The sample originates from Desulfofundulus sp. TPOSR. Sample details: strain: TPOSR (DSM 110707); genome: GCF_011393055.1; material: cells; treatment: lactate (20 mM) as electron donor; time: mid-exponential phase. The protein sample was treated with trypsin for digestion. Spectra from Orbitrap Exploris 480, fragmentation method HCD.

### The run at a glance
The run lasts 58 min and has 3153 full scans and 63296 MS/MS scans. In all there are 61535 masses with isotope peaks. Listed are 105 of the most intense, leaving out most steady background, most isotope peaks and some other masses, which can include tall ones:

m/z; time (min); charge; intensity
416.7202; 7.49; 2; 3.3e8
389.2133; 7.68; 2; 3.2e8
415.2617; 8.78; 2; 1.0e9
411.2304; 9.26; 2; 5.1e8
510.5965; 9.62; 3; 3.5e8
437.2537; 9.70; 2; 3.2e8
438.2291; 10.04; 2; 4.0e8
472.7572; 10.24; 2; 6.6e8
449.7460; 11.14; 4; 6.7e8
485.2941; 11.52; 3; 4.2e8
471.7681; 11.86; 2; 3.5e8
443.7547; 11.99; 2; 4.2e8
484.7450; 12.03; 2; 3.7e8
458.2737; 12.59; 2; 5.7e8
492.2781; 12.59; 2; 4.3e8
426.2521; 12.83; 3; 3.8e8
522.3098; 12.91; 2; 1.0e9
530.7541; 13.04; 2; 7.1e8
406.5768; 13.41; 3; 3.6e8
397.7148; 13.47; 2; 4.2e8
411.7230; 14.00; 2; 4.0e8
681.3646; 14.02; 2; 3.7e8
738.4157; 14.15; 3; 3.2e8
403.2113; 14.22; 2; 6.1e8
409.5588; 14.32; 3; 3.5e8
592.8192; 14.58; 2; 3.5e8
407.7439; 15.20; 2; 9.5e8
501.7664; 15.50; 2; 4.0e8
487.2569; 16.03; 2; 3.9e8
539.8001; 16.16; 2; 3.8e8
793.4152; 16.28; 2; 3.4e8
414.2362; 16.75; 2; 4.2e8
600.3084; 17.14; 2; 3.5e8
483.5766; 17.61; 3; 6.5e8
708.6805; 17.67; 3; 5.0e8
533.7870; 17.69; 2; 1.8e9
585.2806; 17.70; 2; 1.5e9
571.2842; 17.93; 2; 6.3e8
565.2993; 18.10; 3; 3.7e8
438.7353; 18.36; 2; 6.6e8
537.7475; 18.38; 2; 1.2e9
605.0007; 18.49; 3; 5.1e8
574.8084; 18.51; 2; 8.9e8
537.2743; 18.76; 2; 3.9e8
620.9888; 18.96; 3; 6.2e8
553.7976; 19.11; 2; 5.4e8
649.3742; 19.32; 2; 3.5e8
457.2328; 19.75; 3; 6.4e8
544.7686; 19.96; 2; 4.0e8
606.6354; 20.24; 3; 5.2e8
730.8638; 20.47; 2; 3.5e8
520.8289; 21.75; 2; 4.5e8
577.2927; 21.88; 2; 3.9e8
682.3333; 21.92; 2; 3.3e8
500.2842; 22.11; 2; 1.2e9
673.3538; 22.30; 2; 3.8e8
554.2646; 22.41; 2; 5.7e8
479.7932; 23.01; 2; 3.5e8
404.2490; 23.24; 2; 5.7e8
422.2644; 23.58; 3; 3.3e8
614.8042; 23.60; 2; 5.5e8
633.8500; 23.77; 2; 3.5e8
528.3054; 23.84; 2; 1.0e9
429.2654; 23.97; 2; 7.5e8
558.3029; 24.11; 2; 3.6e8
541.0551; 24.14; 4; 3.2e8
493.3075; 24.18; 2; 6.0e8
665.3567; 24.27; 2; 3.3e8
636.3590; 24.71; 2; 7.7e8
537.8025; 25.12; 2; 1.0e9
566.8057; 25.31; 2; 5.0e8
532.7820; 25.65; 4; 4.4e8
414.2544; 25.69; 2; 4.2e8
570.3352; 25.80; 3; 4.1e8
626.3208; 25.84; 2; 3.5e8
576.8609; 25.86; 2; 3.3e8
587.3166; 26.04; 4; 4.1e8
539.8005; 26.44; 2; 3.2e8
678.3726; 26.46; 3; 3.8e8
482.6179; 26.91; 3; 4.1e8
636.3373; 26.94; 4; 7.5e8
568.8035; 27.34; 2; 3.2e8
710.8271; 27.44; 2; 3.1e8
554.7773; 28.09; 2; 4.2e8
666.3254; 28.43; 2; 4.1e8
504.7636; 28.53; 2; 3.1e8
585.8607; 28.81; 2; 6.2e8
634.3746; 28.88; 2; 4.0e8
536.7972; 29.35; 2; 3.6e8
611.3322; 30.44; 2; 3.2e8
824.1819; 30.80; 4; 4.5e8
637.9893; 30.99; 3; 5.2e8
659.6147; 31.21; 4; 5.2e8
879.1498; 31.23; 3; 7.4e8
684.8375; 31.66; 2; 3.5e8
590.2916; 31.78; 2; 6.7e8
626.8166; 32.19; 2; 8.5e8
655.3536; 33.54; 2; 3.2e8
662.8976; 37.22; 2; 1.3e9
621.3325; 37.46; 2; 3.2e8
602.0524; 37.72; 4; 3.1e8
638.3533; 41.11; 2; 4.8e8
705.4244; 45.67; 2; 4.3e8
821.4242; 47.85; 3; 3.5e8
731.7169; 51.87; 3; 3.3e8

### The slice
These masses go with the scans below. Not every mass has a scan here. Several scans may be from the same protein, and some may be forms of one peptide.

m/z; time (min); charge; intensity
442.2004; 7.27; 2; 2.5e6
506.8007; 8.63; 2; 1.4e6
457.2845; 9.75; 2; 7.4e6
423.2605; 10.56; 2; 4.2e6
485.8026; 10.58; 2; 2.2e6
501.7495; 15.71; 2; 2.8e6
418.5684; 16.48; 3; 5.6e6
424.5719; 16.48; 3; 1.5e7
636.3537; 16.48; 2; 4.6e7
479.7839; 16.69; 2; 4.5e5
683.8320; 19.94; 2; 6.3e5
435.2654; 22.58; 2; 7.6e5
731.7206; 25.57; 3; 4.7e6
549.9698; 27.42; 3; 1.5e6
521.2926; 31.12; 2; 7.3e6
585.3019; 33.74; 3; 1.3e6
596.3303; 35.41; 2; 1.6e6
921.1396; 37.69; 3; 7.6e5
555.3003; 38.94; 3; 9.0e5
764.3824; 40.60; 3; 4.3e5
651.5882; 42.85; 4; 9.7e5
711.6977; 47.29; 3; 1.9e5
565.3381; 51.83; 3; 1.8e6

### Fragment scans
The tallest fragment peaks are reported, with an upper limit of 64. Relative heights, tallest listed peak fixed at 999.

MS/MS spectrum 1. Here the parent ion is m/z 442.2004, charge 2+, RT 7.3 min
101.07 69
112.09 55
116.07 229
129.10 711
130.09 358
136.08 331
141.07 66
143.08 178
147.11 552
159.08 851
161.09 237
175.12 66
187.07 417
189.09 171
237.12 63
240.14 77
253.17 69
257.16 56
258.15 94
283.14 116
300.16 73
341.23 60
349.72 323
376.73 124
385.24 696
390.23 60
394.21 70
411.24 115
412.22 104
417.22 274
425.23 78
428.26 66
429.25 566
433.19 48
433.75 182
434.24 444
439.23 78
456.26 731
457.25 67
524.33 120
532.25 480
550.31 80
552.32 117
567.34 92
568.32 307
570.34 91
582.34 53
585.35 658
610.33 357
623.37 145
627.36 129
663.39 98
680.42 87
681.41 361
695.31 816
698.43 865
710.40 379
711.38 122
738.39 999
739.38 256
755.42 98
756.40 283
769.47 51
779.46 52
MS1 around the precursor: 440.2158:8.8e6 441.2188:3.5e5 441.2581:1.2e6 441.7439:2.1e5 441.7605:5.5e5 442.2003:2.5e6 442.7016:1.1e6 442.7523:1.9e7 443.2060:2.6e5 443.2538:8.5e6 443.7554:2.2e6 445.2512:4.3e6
What each peak is: 175.12 = y1, 417.22 = y3, 532.25 = y4, 695.31 = y5, 189.09 = b2, 161.09 = a2, 433.19 = precursor-H2O 2+, 101.07 = imm(Q), 112.09 = imm(R-NH3), 136.08 = imm(Y)
Sequence: STYDQNR, probable, 95%
Protein: Replicative DNA helicase loader DnaI (SAMN02745219_00958, A0A1M6DKZ2, Desulfofundulus thermosubterraneus)
Apparently also in the isolation window: DAIRPGQK, 2+, precursor 442.75. Ions: 147.11 = y1, 187.07 = b2, 300.16 = b3, 429.25 = y4, 456.26 = b4, 585.35 = y5, 610.33 = b6, 698.43 = y6, 738.39 = b7, 769.47 = y7

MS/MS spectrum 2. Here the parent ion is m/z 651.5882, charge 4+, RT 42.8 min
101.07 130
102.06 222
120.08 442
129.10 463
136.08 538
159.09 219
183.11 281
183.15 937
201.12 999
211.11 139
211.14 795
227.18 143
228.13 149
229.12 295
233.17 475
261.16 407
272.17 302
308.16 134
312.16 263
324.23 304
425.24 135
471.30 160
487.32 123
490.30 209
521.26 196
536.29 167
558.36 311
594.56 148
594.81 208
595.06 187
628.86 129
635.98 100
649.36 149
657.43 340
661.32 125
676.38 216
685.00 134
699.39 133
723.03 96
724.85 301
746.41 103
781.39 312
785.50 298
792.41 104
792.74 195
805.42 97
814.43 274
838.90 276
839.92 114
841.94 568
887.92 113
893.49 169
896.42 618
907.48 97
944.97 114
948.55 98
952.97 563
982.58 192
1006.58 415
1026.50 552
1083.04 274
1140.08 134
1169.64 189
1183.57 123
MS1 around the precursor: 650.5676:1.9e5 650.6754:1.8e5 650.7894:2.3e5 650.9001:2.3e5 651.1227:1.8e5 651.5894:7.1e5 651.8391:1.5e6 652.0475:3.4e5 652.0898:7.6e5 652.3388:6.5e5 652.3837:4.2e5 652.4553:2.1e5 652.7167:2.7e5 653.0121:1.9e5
What each peak is: 261.16 = y2, 490.30 = y4, 676.38 = y5, 805.42 = y6, 1183.57 = y9, 724.85 = y12 2+, 781.39 = y13 2+, 521.26 = y13 3+, 838.90 = y14 2+, 896.42 = y15 2+, 952.97 = y16 2+, 1026.50 = y17 2+, 1083.04 = y18 2+, 792.41 = y20 3+, 594.56 = y20 4+, 229.12 = b2, 699.39 = b6, 129.10 = y1-H2O, 887.92 = y15-NH3 2+, 211.11 = b2-H2O, 308.16 = b3-H2O, 102.06 = a1, 201.12 = a2, 183.15 = int(PL-CO), 211.14 = int(PL), 227.18 = int(LL), 324.23 = int(PLL), 471.30 = int(PLLF), 120.08 = imm(F), 136.08 = imm(Y), 159.09 = imm(W), 594.81 = y20 4+ isotope, 595.06 = y20 4+ 2nd isotope, 792.74 = y20 3+ isotope
Sequence: EVPLLFLDDLGAHNYTEWTKNK, secure, 99%
Protein: Replicative DNA helicase loader DnaI (SAMN02745219_00958, A0A1M6DKZ2, Desulfofundulus thermosubterraneus)

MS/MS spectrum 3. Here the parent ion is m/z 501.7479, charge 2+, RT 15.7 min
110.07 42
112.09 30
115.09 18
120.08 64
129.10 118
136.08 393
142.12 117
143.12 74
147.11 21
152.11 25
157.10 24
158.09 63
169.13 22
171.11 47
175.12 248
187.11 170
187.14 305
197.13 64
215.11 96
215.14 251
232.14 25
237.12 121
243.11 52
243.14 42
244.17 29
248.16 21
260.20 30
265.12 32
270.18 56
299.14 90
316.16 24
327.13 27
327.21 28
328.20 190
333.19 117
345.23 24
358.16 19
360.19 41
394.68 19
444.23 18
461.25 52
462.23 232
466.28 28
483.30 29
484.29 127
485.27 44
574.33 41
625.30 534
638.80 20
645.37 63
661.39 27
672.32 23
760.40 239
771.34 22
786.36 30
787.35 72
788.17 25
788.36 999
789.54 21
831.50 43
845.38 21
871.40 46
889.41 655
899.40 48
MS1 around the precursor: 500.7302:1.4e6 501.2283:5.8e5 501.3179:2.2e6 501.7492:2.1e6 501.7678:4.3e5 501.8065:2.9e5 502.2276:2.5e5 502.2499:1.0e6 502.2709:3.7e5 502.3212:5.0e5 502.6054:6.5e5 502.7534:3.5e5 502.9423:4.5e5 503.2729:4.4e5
What each peak is: 175.12 = y1, 333.19 = y3, 462.23 = y4, 625.30 = y5, 788.36 = y6, 394.68 = y6 2+, 889.41 = y7, 215.14 = b2, 158.09 = y1-NH3, 316.16 = y3-NH3, 444.23 = y4-H2O, 771.34 = y6-NH3, 871.40 = y7-H2O, 197.13 = b2-H2O, 360.19 = b3-H2O, 187.14 = a2, 237.12 = int(TY-CO), 265.12 = int(TY), 299.14 = int(YY-CO), 327.13 = int(YY), 112.09 = imm(R-NH3), 136.08 = imm(Y)
Sequence: ITYYESAR, probable, 90%
Protein: Replicative DNA helicase loader DnaI (SAMN02745219_00958, A0A1M6DKZ2, Desulfofundulus thermosubterraneus)
Apparently also in the isolation window: IEDALNATR, 2+, precursor 501.77. Ions: 243.14 = b2, 358.16 = b3, 461.25 = y4, 574.33 = y5, 760.40 = y7

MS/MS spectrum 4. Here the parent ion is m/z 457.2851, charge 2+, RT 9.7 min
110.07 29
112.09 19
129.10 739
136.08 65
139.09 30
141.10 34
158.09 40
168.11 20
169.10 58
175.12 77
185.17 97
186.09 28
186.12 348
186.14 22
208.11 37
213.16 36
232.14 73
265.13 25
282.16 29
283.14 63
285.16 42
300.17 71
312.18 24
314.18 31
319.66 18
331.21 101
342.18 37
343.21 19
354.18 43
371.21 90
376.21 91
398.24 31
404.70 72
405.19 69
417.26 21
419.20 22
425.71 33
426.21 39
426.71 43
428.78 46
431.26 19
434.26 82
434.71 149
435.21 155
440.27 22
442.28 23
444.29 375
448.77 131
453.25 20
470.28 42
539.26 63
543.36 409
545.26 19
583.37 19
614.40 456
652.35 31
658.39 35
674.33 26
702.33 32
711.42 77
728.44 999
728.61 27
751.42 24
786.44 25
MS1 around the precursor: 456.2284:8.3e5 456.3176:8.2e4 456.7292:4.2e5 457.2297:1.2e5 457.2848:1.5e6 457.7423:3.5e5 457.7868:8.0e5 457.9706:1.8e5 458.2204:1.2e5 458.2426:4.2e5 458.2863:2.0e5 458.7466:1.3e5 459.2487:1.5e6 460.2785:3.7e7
What each peak is: 175.12 = y1, 232.14 = y2, 331.21 = y3, 444.29 = y4, 543.36 = y5, 614.40 = y6, 728.44 = y7, 428.78 = y8 2+, 186.12 = b2, 300.17 = b3, 371.21 = b4, 470.28 = b5, 158.09 = y1-NH3, 314.18 = y3-NH3, 711.42 = y7-NH3, 168.11 = b2-H2O, 169.10 = b2-NH3, 282.16 = b3-H2O, 283.14 = b3-NH3, 354.18 = b4-NH3, 453.25 = b5-NH3, 343.21 = a4, 442.28 = a5, 448.77 = precursor-NH3 2+, 185.17 = int(VI-CO), 186.09 = int(NA), 213.16 = int(VI), 285.16 = int(NAV), 398.24 = int(NAVI), 112.09 = imm(R-NH3)
Sequence: GKNAVIVGR, favoured, 70%; or GKNAVLVGR, outside chance, 30%
Protein: Bifunctional protein FolD (folD, A0A1M6I5N1, Desulfofundulus thermosubterraneus)

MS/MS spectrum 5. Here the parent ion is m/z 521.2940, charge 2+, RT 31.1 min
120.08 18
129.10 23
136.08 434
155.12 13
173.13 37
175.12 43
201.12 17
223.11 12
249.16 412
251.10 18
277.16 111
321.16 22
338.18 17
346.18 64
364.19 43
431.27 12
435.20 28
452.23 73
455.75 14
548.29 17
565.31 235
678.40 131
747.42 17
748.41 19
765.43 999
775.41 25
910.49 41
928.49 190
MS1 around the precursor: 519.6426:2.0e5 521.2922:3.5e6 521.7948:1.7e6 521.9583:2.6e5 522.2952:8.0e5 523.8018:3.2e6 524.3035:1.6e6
What each peak is: 175.12 = y1, 338.18 = y2, 452.23 = y3, 565.31 = y4, 678.40 = y5, 765.43 = y6, 928.49 = y7, 277.16 = b2, 364.19 = b3, 321.16 = y2-NH3, 435.20 = y3-NH3, 548.29 = y4-NH3, 747.42 = y6-H2O, 748.41 = y6-NH3, 910.49 = y7-H2O, 455.75 = y7-H2O 2+, 346.18 = b3-H2O, 249.16 = a2, 173.13 = int(SI-CO), 201.12 = int(SI), 223.11 = int(YS-CO), 251.10 = int(YS), 136.08 = imm(Y)
Sequence: LYSILNYR, secure, 99%
Protein: Replicative DNA helicase loader DnaI (SAMN02745219_00958, A0A1M6DKZ2, Desulfofundulus thermosubterraneus)

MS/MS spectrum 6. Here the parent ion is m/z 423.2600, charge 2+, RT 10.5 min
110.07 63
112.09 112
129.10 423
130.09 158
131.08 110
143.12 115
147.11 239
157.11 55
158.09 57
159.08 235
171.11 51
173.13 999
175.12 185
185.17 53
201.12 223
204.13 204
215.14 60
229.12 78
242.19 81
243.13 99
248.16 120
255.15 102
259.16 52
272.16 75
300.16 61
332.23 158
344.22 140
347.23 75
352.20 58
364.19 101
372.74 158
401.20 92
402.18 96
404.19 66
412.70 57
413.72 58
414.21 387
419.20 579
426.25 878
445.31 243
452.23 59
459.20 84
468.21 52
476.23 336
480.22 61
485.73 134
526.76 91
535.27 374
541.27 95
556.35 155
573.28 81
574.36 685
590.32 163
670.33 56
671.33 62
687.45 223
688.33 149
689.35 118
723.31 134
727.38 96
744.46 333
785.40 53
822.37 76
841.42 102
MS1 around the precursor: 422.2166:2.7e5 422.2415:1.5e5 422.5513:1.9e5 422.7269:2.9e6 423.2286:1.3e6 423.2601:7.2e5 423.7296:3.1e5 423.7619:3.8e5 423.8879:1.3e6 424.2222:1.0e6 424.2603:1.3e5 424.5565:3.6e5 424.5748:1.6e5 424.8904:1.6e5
What each peak is: 147.11 = y1, 204.13 = y2, 332.23 = y3, 445.31 = y4, 574.36 = y5, 687.45 = y6, 344.22 = y6 2+, 744.46 = y7, 372.74 = y7 2+, 159.08 = b2, 272.16 = b3, 401.20 = b4, 129.10 = y1-H2O, 130.09 = y1-NH3, 556.35 = y5-H2O, 131.08 = a2, 300.16 = int(GIE)
Sequence: TGIEIKGK, secure, 99%
Protein: Bifunctional protein FolD (folD, A0A1M6I5N1, Desulfofundulus thermosubterraneus)

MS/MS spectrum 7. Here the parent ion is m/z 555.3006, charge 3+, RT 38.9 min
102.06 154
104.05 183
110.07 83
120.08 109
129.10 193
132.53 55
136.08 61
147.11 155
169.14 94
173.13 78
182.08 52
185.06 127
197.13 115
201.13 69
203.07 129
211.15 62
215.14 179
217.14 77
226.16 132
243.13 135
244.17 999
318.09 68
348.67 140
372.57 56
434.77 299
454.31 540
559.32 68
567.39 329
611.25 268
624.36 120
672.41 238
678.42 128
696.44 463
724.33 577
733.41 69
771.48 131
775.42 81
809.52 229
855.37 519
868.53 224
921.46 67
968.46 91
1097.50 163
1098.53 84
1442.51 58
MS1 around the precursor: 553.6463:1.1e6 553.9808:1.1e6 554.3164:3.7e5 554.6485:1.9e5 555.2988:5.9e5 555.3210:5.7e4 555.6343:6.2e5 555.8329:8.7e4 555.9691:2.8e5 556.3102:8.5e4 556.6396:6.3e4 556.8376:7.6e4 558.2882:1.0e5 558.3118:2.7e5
What each peak is: 147.11 = y1, 244.17 = y2, 454.31 = y4, 567.39 = y5, 696.44 = y6, 809.52 = y7, 624.36 = y11 2+, 318.09 = b3, 611.25 = b6, 724.33 = b7, 855.37 = b8, 968.46 = b9, 1097.50 = b10, 129.10 = y1-H2O, 226.16 = y2-H2O, 678.42 = y6-H2O, 203.07 = a2, 211.15 = int(LP), 102.06 = imm(E), 104.05 = imm(M), 110.07 = imm(H)
Sequence: DDSVHGIMIELPLPK, secure, 98%
Protein: Bifunctional protein FolD (folD, A0A1M6I5N1, Desulfofundulus thermosubterraneus)
Apparently also in the isolation window: EIPVLEALAR, 2+, precursor 555.83. Ions: 243.13 = b2, 559.32 = y5, 672.41 = y6, 771.48 = y7, 868.53 = y8

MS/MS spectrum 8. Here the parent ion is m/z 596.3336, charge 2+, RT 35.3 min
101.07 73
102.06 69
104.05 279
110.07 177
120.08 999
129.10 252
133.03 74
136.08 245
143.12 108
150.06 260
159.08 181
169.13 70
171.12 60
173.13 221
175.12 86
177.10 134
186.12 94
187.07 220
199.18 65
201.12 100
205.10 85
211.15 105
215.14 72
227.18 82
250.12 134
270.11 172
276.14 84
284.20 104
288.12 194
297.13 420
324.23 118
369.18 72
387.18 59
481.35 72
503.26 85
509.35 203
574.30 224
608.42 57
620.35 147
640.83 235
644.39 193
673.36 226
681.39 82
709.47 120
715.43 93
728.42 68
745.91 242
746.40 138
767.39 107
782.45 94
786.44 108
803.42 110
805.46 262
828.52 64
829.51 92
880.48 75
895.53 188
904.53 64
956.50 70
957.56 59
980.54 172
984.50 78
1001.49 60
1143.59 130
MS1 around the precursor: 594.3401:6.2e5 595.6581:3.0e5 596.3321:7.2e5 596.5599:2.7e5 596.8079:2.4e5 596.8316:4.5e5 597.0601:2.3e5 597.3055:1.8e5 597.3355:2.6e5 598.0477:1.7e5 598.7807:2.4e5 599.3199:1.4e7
What each peak is: 150.06 = y1, 297.13 = y2, 620.35 = y5, 805.46 = y7, 904.53 = y8, 187.07 = b2, 288.12 = b3, 387.18 = b4, 782.45 = b8, 895.53 = b9, 270.11 = b3-H2O, 369.18 = b4-H2O, 159.08 = a2, 324.23 = int(PLI), 102.06 = imm(E), 104.05 = imm(M), 120.08 = imm(F)
Sequence: GETVGKPLIFM, probable, 90%
Protein: Bifunctional protein FolD (folD, A0A1M6I5N1, Desulfofundulus thermosubterraneus)

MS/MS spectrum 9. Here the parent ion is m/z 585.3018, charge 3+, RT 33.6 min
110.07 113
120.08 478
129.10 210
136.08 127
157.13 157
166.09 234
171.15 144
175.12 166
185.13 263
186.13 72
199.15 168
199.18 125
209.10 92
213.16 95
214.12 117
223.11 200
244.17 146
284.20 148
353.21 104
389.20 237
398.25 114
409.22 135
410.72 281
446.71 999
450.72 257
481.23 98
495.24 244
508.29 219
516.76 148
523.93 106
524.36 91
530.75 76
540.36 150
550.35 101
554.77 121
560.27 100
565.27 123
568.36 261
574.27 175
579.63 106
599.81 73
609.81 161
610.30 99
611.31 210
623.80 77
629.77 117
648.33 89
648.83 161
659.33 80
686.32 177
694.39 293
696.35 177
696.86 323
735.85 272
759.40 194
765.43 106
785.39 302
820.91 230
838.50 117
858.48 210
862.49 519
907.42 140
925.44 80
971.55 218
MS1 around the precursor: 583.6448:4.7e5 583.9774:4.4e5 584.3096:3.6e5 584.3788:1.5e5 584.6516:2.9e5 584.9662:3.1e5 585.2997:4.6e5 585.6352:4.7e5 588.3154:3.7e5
What each peak is: 175.12 = y1, 409.22 = y3, 508.29 = y4, 694.39 = y6, 765.43 = y7, 862.49 = y8, 629.77 = y12 2+, 686.32 = y13 2+, 735.85 = y14 2+, 785.39 = y15 2+, 523.93 = y15 3+, 820.91 = y16 2+, 185.13 = b2, 284.20 = b3, 157.13 = a2, 579.63 = precursor-NH3 3+, 136.08 = imm(Y)
Sequence: LAVVLAGDDPASVVYAR and a calcium ion in place of two protons (+37.947 Da), position not fixed by the fragments, probable, 90%
Protein: Bifunctional protein FolD (folD, A0A1M6I5N1, Desulfofundulus thermosubterraneus)

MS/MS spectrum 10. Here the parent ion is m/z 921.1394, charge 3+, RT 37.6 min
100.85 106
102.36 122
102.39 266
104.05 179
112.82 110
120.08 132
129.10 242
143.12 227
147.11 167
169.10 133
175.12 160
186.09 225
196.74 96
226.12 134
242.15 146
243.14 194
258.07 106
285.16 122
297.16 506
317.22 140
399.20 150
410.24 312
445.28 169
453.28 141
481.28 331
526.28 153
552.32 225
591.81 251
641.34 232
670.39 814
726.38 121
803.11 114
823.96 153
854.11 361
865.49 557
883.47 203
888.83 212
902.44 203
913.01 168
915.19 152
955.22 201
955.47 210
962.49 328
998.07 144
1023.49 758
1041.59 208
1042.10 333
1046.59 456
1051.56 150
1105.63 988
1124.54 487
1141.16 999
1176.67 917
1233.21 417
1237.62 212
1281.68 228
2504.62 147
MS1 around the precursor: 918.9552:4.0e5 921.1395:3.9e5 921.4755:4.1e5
What each peak is: 147.11 = y1, 317.22 = y3, 445.28 = y4, 1023.49 = y9, 1124.54 = y10, 1237.62 = y11, 186.09 = b2, 285.16 = b3, 399.20 = b4, 1051.56 = b10, 526.28 = b10 2+, 591.81 = b11 2+, 1281.68 = b12, 641.34 = b12 2+, 129.10 = y1-H2O, 104.05 = imm(M)
Sequence: ANVNPQKEGIMVLELTGDNYEQGLK selected as M+1, secure, 99%
Protein: 4Fe-4S dicluster domain-containing protein (SAMN02745219_02793, A0A1M6K6D8, Desulfofundulus thermosubterraneus)

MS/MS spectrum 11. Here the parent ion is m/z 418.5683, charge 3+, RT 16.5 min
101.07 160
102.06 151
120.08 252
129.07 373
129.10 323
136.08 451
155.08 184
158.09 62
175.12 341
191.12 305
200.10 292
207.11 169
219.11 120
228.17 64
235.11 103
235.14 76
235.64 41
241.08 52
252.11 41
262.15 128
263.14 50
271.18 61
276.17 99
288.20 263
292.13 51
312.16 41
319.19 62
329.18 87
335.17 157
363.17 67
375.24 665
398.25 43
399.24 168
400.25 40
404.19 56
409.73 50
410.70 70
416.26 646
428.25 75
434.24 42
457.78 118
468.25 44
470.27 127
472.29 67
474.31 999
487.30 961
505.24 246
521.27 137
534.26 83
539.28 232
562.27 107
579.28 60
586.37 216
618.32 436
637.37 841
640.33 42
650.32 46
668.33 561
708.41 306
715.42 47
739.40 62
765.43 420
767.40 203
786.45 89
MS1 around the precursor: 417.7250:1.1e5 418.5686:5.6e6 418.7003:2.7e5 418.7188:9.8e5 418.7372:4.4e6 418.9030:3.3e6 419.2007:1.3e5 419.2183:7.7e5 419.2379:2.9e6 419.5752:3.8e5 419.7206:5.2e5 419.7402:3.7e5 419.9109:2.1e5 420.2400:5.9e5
What each peak is: 175.12 = y1, 288.20 = y2, 416.26 = y3, 487.30 = y4, 586.37 = y5, 715.42 = y6, 786.45 = y7, 457.78 = y8 2+, 241.08 = b2, 468.25 = b4, 539.28 = b5, 668.33 = b6, 767.40 = b7, 158.09 = y1-NH3, 271.18 = y2-NH3, 398.25 = y3-H2O, 399.24 = y3-NH3, 470.27 = y4-NH3, 235.64 = y4-NH3 2+, 521.27 = b5-H2O, 650.32 = b6-H2O, 102.06 = a1, 312.16 = a3, 640.33 = a6, 739.40 = a7, 329.18 = int(KAE), 428.25 = int(VKAE), 101.07 = imm(Q)
Sequence: EE[-18.0106]VKAEVAQLR, uncertain, 45%; or E[-18.0106]EVKAEVAQLR, uncertain, 45%
Protein: Bifunctional protein FolD (folD, A0A1M6I5N1, Desulfofundulus thermosubterraneus)

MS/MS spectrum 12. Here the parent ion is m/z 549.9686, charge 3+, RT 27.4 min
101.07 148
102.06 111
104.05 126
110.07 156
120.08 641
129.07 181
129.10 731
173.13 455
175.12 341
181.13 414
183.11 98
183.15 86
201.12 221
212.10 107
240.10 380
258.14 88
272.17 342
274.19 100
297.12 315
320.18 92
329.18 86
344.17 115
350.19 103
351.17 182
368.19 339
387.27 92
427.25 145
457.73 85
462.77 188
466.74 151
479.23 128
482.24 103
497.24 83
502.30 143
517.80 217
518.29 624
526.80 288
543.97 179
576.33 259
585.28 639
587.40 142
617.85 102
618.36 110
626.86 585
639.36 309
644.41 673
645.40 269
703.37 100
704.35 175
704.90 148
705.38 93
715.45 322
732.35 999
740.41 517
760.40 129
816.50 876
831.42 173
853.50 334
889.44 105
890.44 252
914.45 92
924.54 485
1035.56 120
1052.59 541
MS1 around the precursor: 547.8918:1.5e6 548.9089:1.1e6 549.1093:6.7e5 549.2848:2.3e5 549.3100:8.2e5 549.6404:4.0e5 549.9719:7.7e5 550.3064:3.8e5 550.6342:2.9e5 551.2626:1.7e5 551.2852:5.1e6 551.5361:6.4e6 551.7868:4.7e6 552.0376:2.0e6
What each peak is: 175.12 = y1, 274.19 = y2, 502.30 = y4, 639.36 = y5, 320.18 = y5 2+, 740.41 = y6, 853.50 = y7, 427.25 = y7 2+, 924.54 = y8, 462.77 = y8 2+, 1052.59 = y9, 526.80 = y9 2+, 576.33 = y10 2+, 626.86 = y11 2+, 704.90 = y13 2+, 240.10 = b2, 297.12 = b3, 497.24 = b5, 1035.56 = y9-NH3, 517.80 = y9-H2O 2+, 518.29 = y9-NH3 2+, 617.85 = y11-H2O 2+, 479.23 = b5-H2O, 212.10 = a2, 543.97 = precursor-H2O 3+, 173.13 = int(VT-CO), 183.11 = int(VT-H2O), 201.12 = int(VT), 258.14 = int(GVT), 329.18 = int(TVQ), 101.07 = imm(Q), 102.06 = imm(E), 110.07 = imm(H), 618.36 = y11-H2O 2+ isotope
Sequence: [-18.0106]-EQGVTVQALTHEVVR, favoured, 75%
Protein: 4Fe-4S dicluster domain-containing protein (SAMN02745219_02793, A0A1M6K6D8, Desulfofundulus thermosubterraneus), if the peptide is right

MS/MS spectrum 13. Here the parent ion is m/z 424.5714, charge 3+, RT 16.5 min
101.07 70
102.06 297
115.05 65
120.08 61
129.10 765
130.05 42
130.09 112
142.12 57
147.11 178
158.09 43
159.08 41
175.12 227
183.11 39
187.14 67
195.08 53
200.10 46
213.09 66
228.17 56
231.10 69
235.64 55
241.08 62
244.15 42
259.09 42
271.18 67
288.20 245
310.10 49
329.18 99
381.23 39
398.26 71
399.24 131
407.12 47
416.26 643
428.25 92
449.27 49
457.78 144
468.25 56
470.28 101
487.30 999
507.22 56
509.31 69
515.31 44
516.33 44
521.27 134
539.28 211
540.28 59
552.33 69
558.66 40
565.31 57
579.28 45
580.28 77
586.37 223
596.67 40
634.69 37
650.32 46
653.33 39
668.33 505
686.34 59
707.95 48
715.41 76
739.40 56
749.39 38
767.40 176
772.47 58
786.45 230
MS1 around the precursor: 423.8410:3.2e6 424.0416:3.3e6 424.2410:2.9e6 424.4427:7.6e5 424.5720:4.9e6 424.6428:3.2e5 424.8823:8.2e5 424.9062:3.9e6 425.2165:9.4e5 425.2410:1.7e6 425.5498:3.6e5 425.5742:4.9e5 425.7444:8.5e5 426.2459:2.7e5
What each peak is: 175.12 = y1, 288.20 = y2, 416.26 = y3, 487.30 = y4, 244.15 = y4 2+, 586.37 = y5, 715.41 = y6, 786.45 = y7, 457.78 = y8 2+, 259.09 = b2, 686.34 = b6, 158.09 = y1-NH3, 271.18 = y2-NH3, 398.26 = y3-H2O, 399.24 = y3-NH3, 470.28 = y4-NH3, 235.64 = y4-NH3 2+, 241.08 = b2-H2O, 468.25 = b4-H2O, 539.28 = b5-H2O, 668.33 = b6-H2O, 767.40 = b7-H2O, 102.06 = a1, 231.10 = a2, 200.10 = int(AQ), 228.17 = int(VK), 329.18 = int(KAE), 428.25 = int(EVKA), 101.07 = imm(Q)
Sequence: EEVKAEVAQLR, secure, 99%
Protein: Bifunctional protein FolD (folD, A0A1M6I5N1, Desulfofundulus thermosubterraneus)

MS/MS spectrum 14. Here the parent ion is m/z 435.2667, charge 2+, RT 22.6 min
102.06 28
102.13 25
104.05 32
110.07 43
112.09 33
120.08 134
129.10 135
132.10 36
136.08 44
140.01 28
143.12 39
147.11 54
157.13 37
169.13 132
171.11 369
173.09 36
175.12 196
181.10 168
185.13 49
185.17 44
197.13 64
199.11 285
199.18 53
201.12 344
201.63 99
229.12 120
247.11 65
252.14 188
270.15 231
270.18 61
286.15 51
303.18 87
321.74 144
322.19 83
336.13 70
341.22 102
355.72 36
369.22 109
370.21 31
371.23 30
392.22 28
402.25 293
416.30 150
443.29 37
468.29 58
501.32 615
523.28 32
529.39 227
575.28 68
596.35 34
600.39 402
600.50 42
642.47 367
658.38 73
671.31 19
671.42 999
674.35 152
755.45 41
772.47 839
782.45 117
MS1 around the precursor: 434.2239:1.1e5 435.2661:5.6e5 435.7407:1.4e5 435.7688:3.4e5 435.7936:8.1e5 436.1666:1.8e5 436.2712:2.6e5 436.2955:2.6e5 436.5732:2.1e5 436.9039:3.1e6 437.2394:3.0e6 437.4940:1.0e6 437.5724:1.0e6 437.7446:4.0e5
What each peak is: 175.12 = y1, 303.18 = y3, 402.25 = y4, 501.32 = y5, 600.39 = y6, 671.42 = y7, 772.47 = y8, 199.11 = b2, 270.15 = b3, 369.22 = b4, 468.29 = b5, 286.15 = y3-NH3, 755.45 = y8-NH3, 181.10 = b2-H2O, 252.14 = b3-H2O, 171.11 = a2, 341.22 = a4, 173.09 = int(TA), 270.18 = int(AVV), 371.23 = int(TAVV), 112.09 = imm(R-NH3)
Sequence: PTAVVVAGR, secure, 99%
Protein: Glycerol-3-phosphate dehydrogenase [NAD(P)+] (gpsA, A0A6N7INK3, Desulfofundulus thermobenzoicus)

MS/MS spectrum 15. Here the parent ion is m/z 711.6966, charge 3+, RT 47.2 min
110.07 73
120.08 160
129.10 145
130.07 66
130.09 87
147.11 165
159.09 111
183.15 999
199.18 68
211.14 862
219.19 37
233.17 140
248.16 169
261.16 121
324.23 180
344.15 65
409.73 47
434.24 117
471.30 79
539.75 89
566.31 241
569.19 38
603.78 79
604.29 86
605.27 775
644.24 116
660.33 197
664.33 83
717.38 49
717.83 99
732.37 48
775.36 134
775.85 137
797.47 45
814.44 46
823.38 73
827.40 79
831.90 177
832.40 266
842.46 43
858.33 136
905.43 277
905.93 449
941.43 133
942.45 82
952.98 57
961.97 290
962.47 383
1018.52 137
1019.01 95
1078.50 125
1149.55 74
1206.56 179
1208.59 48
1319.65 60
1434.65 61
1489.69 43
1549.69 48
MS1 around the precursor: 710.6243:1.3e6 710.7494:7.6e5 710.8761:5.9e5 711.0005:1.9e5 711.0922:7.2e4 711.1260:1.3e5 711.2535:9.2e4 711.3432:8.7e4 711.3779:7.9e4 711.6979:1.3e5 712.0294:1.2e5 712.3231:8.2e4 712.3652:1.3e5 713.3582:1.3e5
What each peak is: 147.11 = y1, 248.16 = y2, 434.24 = y3, 664.33 = y5, 827.40 = y6, 941.43 = y7, 1078.50 = y8, 539.75 = y8 2+, 1149.55 = y9, 1206.56 = y10, 603.78 = y10 2+, 1319.65 = y11, 660.33 = y11 2+, 1434.65 = y12, 717.83 = y12 2+, 1549.69 = y13, 775.36 = y13 2+, 831.90 = y14 2+, 905.43 = y15 2+, 961.97 = y16 2+, 1018.52 = y17 2+, 211.14 = b2, 324.23 = b3, 471.30 = b4, 814.44 = b7, 129.10 = y1-H2O, 130.09 = y1-NH3, 823.38 = y14-NH3 2+, 952.98 = y16-H2O 2+, 183.15 = a2, 233.17 = int(LF-CO), 261.16 = int(LF), 344.15 = int(LDD), 110.07 = imm(H), 120.08 = imm(F), 159.09 = imm(W), 832.40 = y14 2+ isotope, 905.93 = y15 2+ isotope, 962.47 = y16 2+ isotope
Sequence: PLLFLDDLGAHNYTEWTK, secure, 99%
Protein: Replicative DNA helicase loader DnaI (SAMN02745219_00958, A0A1M6DKZ2, Desulfofundulus thermosubterraneus)

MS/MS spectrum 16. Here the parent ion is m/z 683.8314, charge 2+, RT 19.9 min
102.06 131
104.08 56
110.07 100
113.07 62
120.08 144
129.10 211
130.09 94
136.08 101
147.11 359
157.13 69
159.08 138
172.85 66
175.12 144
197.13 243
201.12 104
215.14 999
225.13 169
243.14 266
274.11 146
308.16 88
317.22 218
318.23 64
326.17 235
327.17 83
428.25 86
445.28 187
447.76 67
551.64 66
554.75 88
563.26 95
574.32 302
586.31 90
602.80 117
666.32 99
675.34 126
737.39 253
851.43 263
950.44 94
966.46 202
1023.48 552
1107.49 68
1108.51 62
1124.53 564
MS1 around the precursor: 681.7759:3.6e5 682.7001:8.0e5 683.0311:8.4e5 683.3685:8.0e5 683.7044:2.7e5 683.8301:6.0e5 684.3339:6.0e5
What each peak is: 147.11 = y1, 317.22 = y3, 445.28 = y4, 574.32 = y5, 737.39 = y6, 851.43 = y7, 966.46 = y8, 1023.48 = y9, 1124.53 = y10, 243.14 = b2, 129.10 = y1-H2O, 130.09 = y1-NH3, 428.25 = y4-NH3, 1107.49 = y10-NH3, 225.13 = b2-H2O, 326.17 = b3-H2O, 102.06 = a1, 215.14 = a2, 159.08 = int(TG), 274.11 = int(TGD), 136.08 = imm(Y)
Sequence: ELTGDNYEQGLK, secure, 99%
Protein: 4Fe-4S dicluster domain-containing protein (SAMN02745219_02793, A0A1M6K6D8, Desulfofundulus thermosubterraneus)

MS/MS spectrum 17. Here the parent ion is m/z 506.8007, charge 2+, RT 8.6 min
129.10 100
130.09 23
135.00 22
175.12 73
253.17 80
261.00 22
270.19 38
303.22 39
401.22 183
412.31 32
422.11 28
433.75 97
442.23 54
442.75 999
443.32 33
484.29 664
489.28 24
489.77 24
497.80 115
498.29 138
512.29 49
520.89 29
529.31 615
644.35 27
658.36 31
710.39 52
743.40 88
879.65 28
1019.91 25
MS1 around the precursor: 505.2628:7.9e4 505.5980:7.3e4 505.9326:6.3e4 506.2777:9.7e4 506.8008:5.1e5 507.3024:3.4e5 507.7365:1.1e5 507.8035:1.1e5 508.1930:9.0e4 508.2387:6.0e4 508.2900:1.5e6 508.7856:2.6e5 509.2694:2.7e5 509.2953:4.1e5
What each peak is: 303.22 = y2, 529.31 = y4, 743.40 = y6, 270.19 = b2, 484.29 = b4, 710.39 = b6, 433.75 = b7 2+, 129.10 = y1-H2O, 130.09 = y1-NH3, 512.29 = y4-NH3, 253.17 = b2-NH3, 497.80 = precursor-H2O 2+, 498.29 = precursor-NH3 2+
Sequence: LRVDPERK, secure, 99%
Protein: Replicative DNA helicase loader DnaI (SAMN02745219_00958, A0A1M6DKZ2, Desulfofundulus thermosubterraneus)

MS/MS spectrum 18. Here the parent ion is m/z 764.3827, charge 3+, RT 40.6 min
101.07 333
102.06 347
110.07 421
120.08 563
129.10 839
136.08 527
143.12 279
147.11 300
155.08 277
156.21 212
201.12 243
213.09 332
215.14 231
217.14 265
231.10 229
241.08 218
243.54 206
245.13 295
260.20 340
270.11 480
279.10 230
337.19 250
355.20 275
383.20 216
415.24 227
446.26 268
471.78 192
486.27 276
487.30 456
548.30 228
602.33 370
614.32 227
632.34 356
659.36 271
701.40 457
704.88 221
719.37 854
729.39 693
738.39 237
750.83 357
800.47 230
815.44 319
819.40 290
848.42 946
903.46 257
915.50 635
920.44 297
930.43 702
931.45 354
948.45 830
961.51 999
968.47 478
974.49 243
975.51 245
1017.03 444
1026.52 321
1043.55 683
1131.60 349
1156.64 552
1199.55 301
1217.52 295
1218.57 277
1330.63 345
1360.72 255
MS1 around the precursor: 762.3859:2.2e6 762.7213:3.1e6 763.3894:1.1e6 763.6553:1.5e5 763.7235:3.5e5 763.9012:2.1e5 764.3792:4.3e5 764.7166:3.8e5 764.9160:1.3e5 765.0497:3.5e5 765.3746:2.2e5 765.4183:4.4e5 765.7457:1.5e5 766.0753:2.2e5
What each peak is: 147.11 = y1, 260.20 = y2, 446.26 = y4, 632.34 = y5, 719.37 = y6, 848.42 = y7, 961.51 = y8, 1131.60 = y10, 1017.03 = y17 2+, 948.45 = b7, 1330.63 = b11, 129.10 = y1-H2O, 614.32 = y5-H2O, 241.08 = b2-H2O, 930.43 = b7-H2O, 1199.55 = b10-H2O, 102.06 = a1, 231.10 = a2, 270.11 = int(PDG), 383.20 = int(PDGL), 101.07 = imm(Q), 136.08 = imm(Y)
Sequence: EELERYQPDGLLESWADLK, secure, 99%
Protein: Pyrophosphatase PpaX (SAMN02745219_03477, A0A1M6MMG3, Desulfofundulus thermosubterraneus)
Apparently also in the isolation window: APGFLQDVVDAQIR, 2+, precursor 764.91. Ions: 486.27 = b5, 487.30 = y4, 602.33 = y5, 701.40 = y6, 800.47 = y7, 915.50 = y8, 1043.55 = y9, 1156.64 = y10

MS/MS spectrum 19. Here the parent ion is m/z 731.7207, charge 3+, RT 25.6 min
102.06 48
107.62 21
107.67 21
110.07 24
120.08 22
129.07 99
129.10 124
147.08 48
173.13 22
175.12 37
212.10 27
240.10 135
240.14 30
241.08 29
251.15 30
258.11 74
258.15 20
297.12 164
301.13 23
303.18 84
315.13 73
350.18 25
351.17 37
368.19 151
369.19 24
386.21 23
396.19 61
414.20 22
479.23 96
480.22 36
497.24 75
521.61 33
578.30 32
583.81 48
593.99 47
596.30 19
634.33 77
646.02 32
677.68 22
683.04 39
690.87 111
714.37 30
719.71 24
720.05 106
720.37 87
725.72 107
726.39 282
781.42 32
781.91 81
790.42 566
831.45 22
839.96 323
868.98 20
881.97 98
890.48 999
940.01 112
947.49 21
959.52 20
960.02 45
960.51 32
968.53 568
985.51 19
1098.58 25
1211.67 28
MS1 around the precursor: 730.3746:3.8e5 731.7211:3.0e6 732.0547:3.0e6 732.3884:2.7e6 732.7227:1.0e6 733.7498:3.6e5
What each peak is: 175.12 = y1, 303.18 = y2, 583.81 = y9 2+, 634.33 = y10 2+, 690.87 = y11 2+, 726.39 = y12 2+, 790.42 = y13 2+, 839.96 = y14 2+, 890.48 = y15 2+, 940.01 = y16 2+, 968.53 = y17 2+, 646.02 = y17 3+, 258.11 = b2, 315.13 = b3, 414.20 = b4, 781.42 = y13-H2O 2+, 781.91 = y13-NH3 2+, 831.45 = y14-NH3 2+, 881.97 = y15-NH3 2+, 959.52 = y17-H2O 2+, 960.02 = y17-NH3 2+, 240.10 = b2-H2O, 241.08 = b2-NH3, 297.12 = b3-H2O, 396.19 = b4-H2O, 497.24 = b5-H2O, 596.30 = b6-H2O, 102.06 = a1, 386.21 = a4, 725.72 = precursor-H2O 3+, 240.14 = int(GVT-H2O), 258.15 = int(GVT), 110.07 = imm(H)
Sequence: EQGVTVQALTHEVVRNEQR, secure, 99%
Protein: 4Fe-4S dicluster domain-containing protein (SAMN02745219_02793, A0A1M6K6D8, Desulfofundulus thermosubterraneus)

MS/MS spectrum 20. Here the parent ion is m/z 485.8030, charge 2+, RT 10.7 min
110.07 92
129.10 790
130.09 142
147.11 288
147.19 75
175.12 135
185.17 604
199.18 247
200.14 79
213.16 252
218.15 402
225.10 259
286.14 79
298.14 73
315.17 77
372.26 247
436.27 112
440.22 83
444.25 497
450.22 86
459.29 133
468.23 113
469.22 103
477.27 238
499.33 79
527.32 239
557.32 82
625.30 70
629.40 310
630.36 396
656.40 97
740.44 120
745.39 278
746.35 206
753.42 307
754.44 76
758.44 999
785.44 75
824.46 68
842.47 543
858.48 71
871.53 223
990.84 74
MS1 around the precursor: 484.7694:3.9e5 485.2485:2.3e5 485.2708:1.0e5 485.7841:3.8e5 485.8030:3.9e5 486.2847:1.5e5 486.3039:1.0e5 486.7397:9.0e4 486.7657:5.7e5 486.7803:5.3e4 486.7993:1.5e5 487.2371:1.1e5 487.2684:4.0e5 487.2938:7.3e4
What each peak is: 147.11 = y1, 372.26 = y3, 459.29 = y4, 629.40 = y6, 758.44 = y7, 871.53 = y8, 436.27 = y8 2+, 213.16 = b2, 129.10 = y1-H2O, 130.09 = y1-NH3, 740.44 = y7-H2O, 185.17 = a2
Sequence: VLEAVSPKK, secure, 99%
Protein: Bifunctional protein FolD (folD, A0A1M6I5N1, Desulfofundulus thermosubterraneus)

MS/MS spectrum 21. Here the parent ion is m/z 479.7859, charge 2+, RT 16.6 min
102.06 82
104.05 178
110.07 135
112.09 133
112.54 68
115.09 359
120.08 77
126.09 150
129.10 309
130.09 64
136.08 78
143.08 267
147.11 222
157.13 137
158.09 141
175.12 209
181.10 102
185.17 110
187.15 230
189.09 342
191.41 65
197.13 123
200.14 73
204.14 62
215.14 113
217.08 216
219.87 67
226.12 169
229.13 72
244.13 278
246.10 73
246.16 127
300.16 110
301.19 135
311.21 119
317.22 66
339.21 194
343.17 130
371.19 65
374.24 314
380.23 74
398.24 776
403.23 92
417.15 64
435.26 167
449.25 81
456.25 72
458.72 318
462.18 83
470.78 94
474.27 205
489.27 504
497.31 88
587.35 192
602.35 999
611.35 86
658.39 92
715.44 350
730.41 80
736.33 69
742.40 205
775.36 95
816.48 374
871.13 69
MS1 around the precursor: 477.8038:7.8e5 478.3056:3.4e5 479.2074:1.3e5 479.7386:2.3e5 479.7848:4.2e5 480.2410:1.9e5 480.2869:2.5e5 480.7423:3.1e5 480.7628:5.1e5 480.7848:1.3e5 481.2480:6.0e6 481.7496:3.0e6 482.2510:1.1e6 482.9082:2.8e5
What each peak is: 147.11 = y1, 317.22 = y2, 374.24 = y3, 489.27 = y4, 602.35 = y5, 715.44 = y6, 816.48 = y7, 143.08 = b2, 244.13 = b3, 129.10 = y1-H2O, 130.09 = y1-NH3, 435.26 = y8-H2O 2+, 226.12 = b3-H2O, 339.21 = b4-H2O, 115.09 = a2, 470.78 = precursor-H2O 2+, 456.25 = int(IDGK[+42.0106]), 126.09 = imm(K(ac)-NH3)
Sequence: AATLIDGK[+42.0106]K, secure, 98%
Protein: Bifunctional protein FolD (folD, A0A1M6I5N1, Desulfofundulus thermosubterraneus)
Apparently also in the isolation window: SEMNVPPGK, 2+, precursor 479.74. Ions: 204.14 = y2, 217.08 = b2, 301.19 = y3, 398.24 = y4, 611.35 = y6, 742.40 = y7

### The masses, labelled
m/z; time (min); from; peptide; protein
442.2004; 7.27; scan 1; STYDQNR; Replicative DNA helicase loader DnaI (A0A1M6DKZ2)
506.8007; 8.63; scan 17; LRVDPERK; Replicative DNA helicase loader DnaI (A0A1M6DKZ2)
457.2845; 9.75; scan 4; GKNAVIVGR (I or L uncertain); folD
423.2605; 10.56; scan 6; TGIEIKGK; folD
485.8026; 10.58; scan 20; VLEAVSPKK; folD
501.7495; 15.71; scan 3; ITYYESAR; Replicative DNA helicase loader DnaI (A0A1M6DKZ2)
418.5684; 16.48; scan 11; EE[-18.0106]VKAEVAQLR (site uncertain); folD
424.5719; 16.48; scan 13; EEVKAEVAQLR; folD
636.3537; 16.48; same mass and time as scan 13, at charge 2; EEVKAEVAQLR; folD
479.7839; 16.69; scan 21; AATLIDGK[+42.0106]K; folD
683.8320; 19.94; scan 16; ELTGDNYEQGLK; 4Fe-4S dicluster domain-containing protein (A0A1M6K6D8)
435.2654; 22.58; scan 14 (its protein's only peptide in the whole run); PTAVVVAGR; gpsA (rests on one peptide)
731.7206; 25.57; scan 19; EQGVTVQALTHEVVRNEQR; 4Fe-4S dicluster domain-containing protein (A0A1M6K6D8)
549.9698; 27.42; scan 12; [-18.0106]-EQGVTVQALTHEVVR (uncertain); 4Fe-4S dicluster domain-containing protein (A0A1M6K6D8), if the peptide is right
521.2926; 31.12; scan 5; LYSILNYR; Replicative DNA helicase loader DnaI (A0A1M6DKZ2)
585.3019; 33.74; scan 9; LAVVLAGDDPASVVYAR with a calcium ion in place of two protons (+37.947 Da); the site is not settled; folD
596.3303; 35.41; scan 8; GETVGKPLIFM; folD
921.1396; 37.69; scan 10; ANVNPQKEGIMVLELTGDNYEQGLK selected as M+1; 4Fe-4S dicluster domain-containing protein (A0A1M6K6D8)
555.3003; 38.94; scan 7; DDSVHGIMIELPLPK; folD
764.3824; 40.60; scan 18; EELERYQPDGLLESWADLK; Pyrophosphatase PpaX (A0A1M6MMG3)
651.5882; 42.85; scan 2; EVPLLFLDDLGAHNYTEWTKNK; Replicative DNA helicase loader DnaI (A0A1M6DKZ2)
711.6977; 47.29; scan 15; PLLFLDDLGAHNYTEWTK; Replicative DNA helicase loader DnaI (A0A1M6DKZ2)
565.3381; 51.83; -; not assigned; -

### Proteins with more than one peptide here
- Scans 1, 2, 3, 5, 15 and 17: 6 peptides of Replicative DNA helicase loader DnaI (SAMN02745219_00958, A0A1M6DKZ2, Desulfofundulus thermosubterraneus). These scans cover residues 59-74, 138-144 and 161-190 of its 247 residues.
- Scans 4, 6, 7, 8, 9, 11, 13, 20 and 21: 8 peptides of Bifunctional protein FolD (folD, A0A1M6I5N1, Desulfofundulus thermosubterraneus). These scans cover residues 2-10, 17-27, 35-51, 88-102, 109-117 and 152-177 of its 283 residues.
- Scans 10, 16 and 19: 3 peptides of 4Fe-4S dicluster domain-containing protein (SAMN02745219_02793, A0A1M6K6D8, Desulfofundulus thermosubterraneus). These scans cover residues 36-60 and 64-82 of its 133 residues. Scan 12 may belong here too.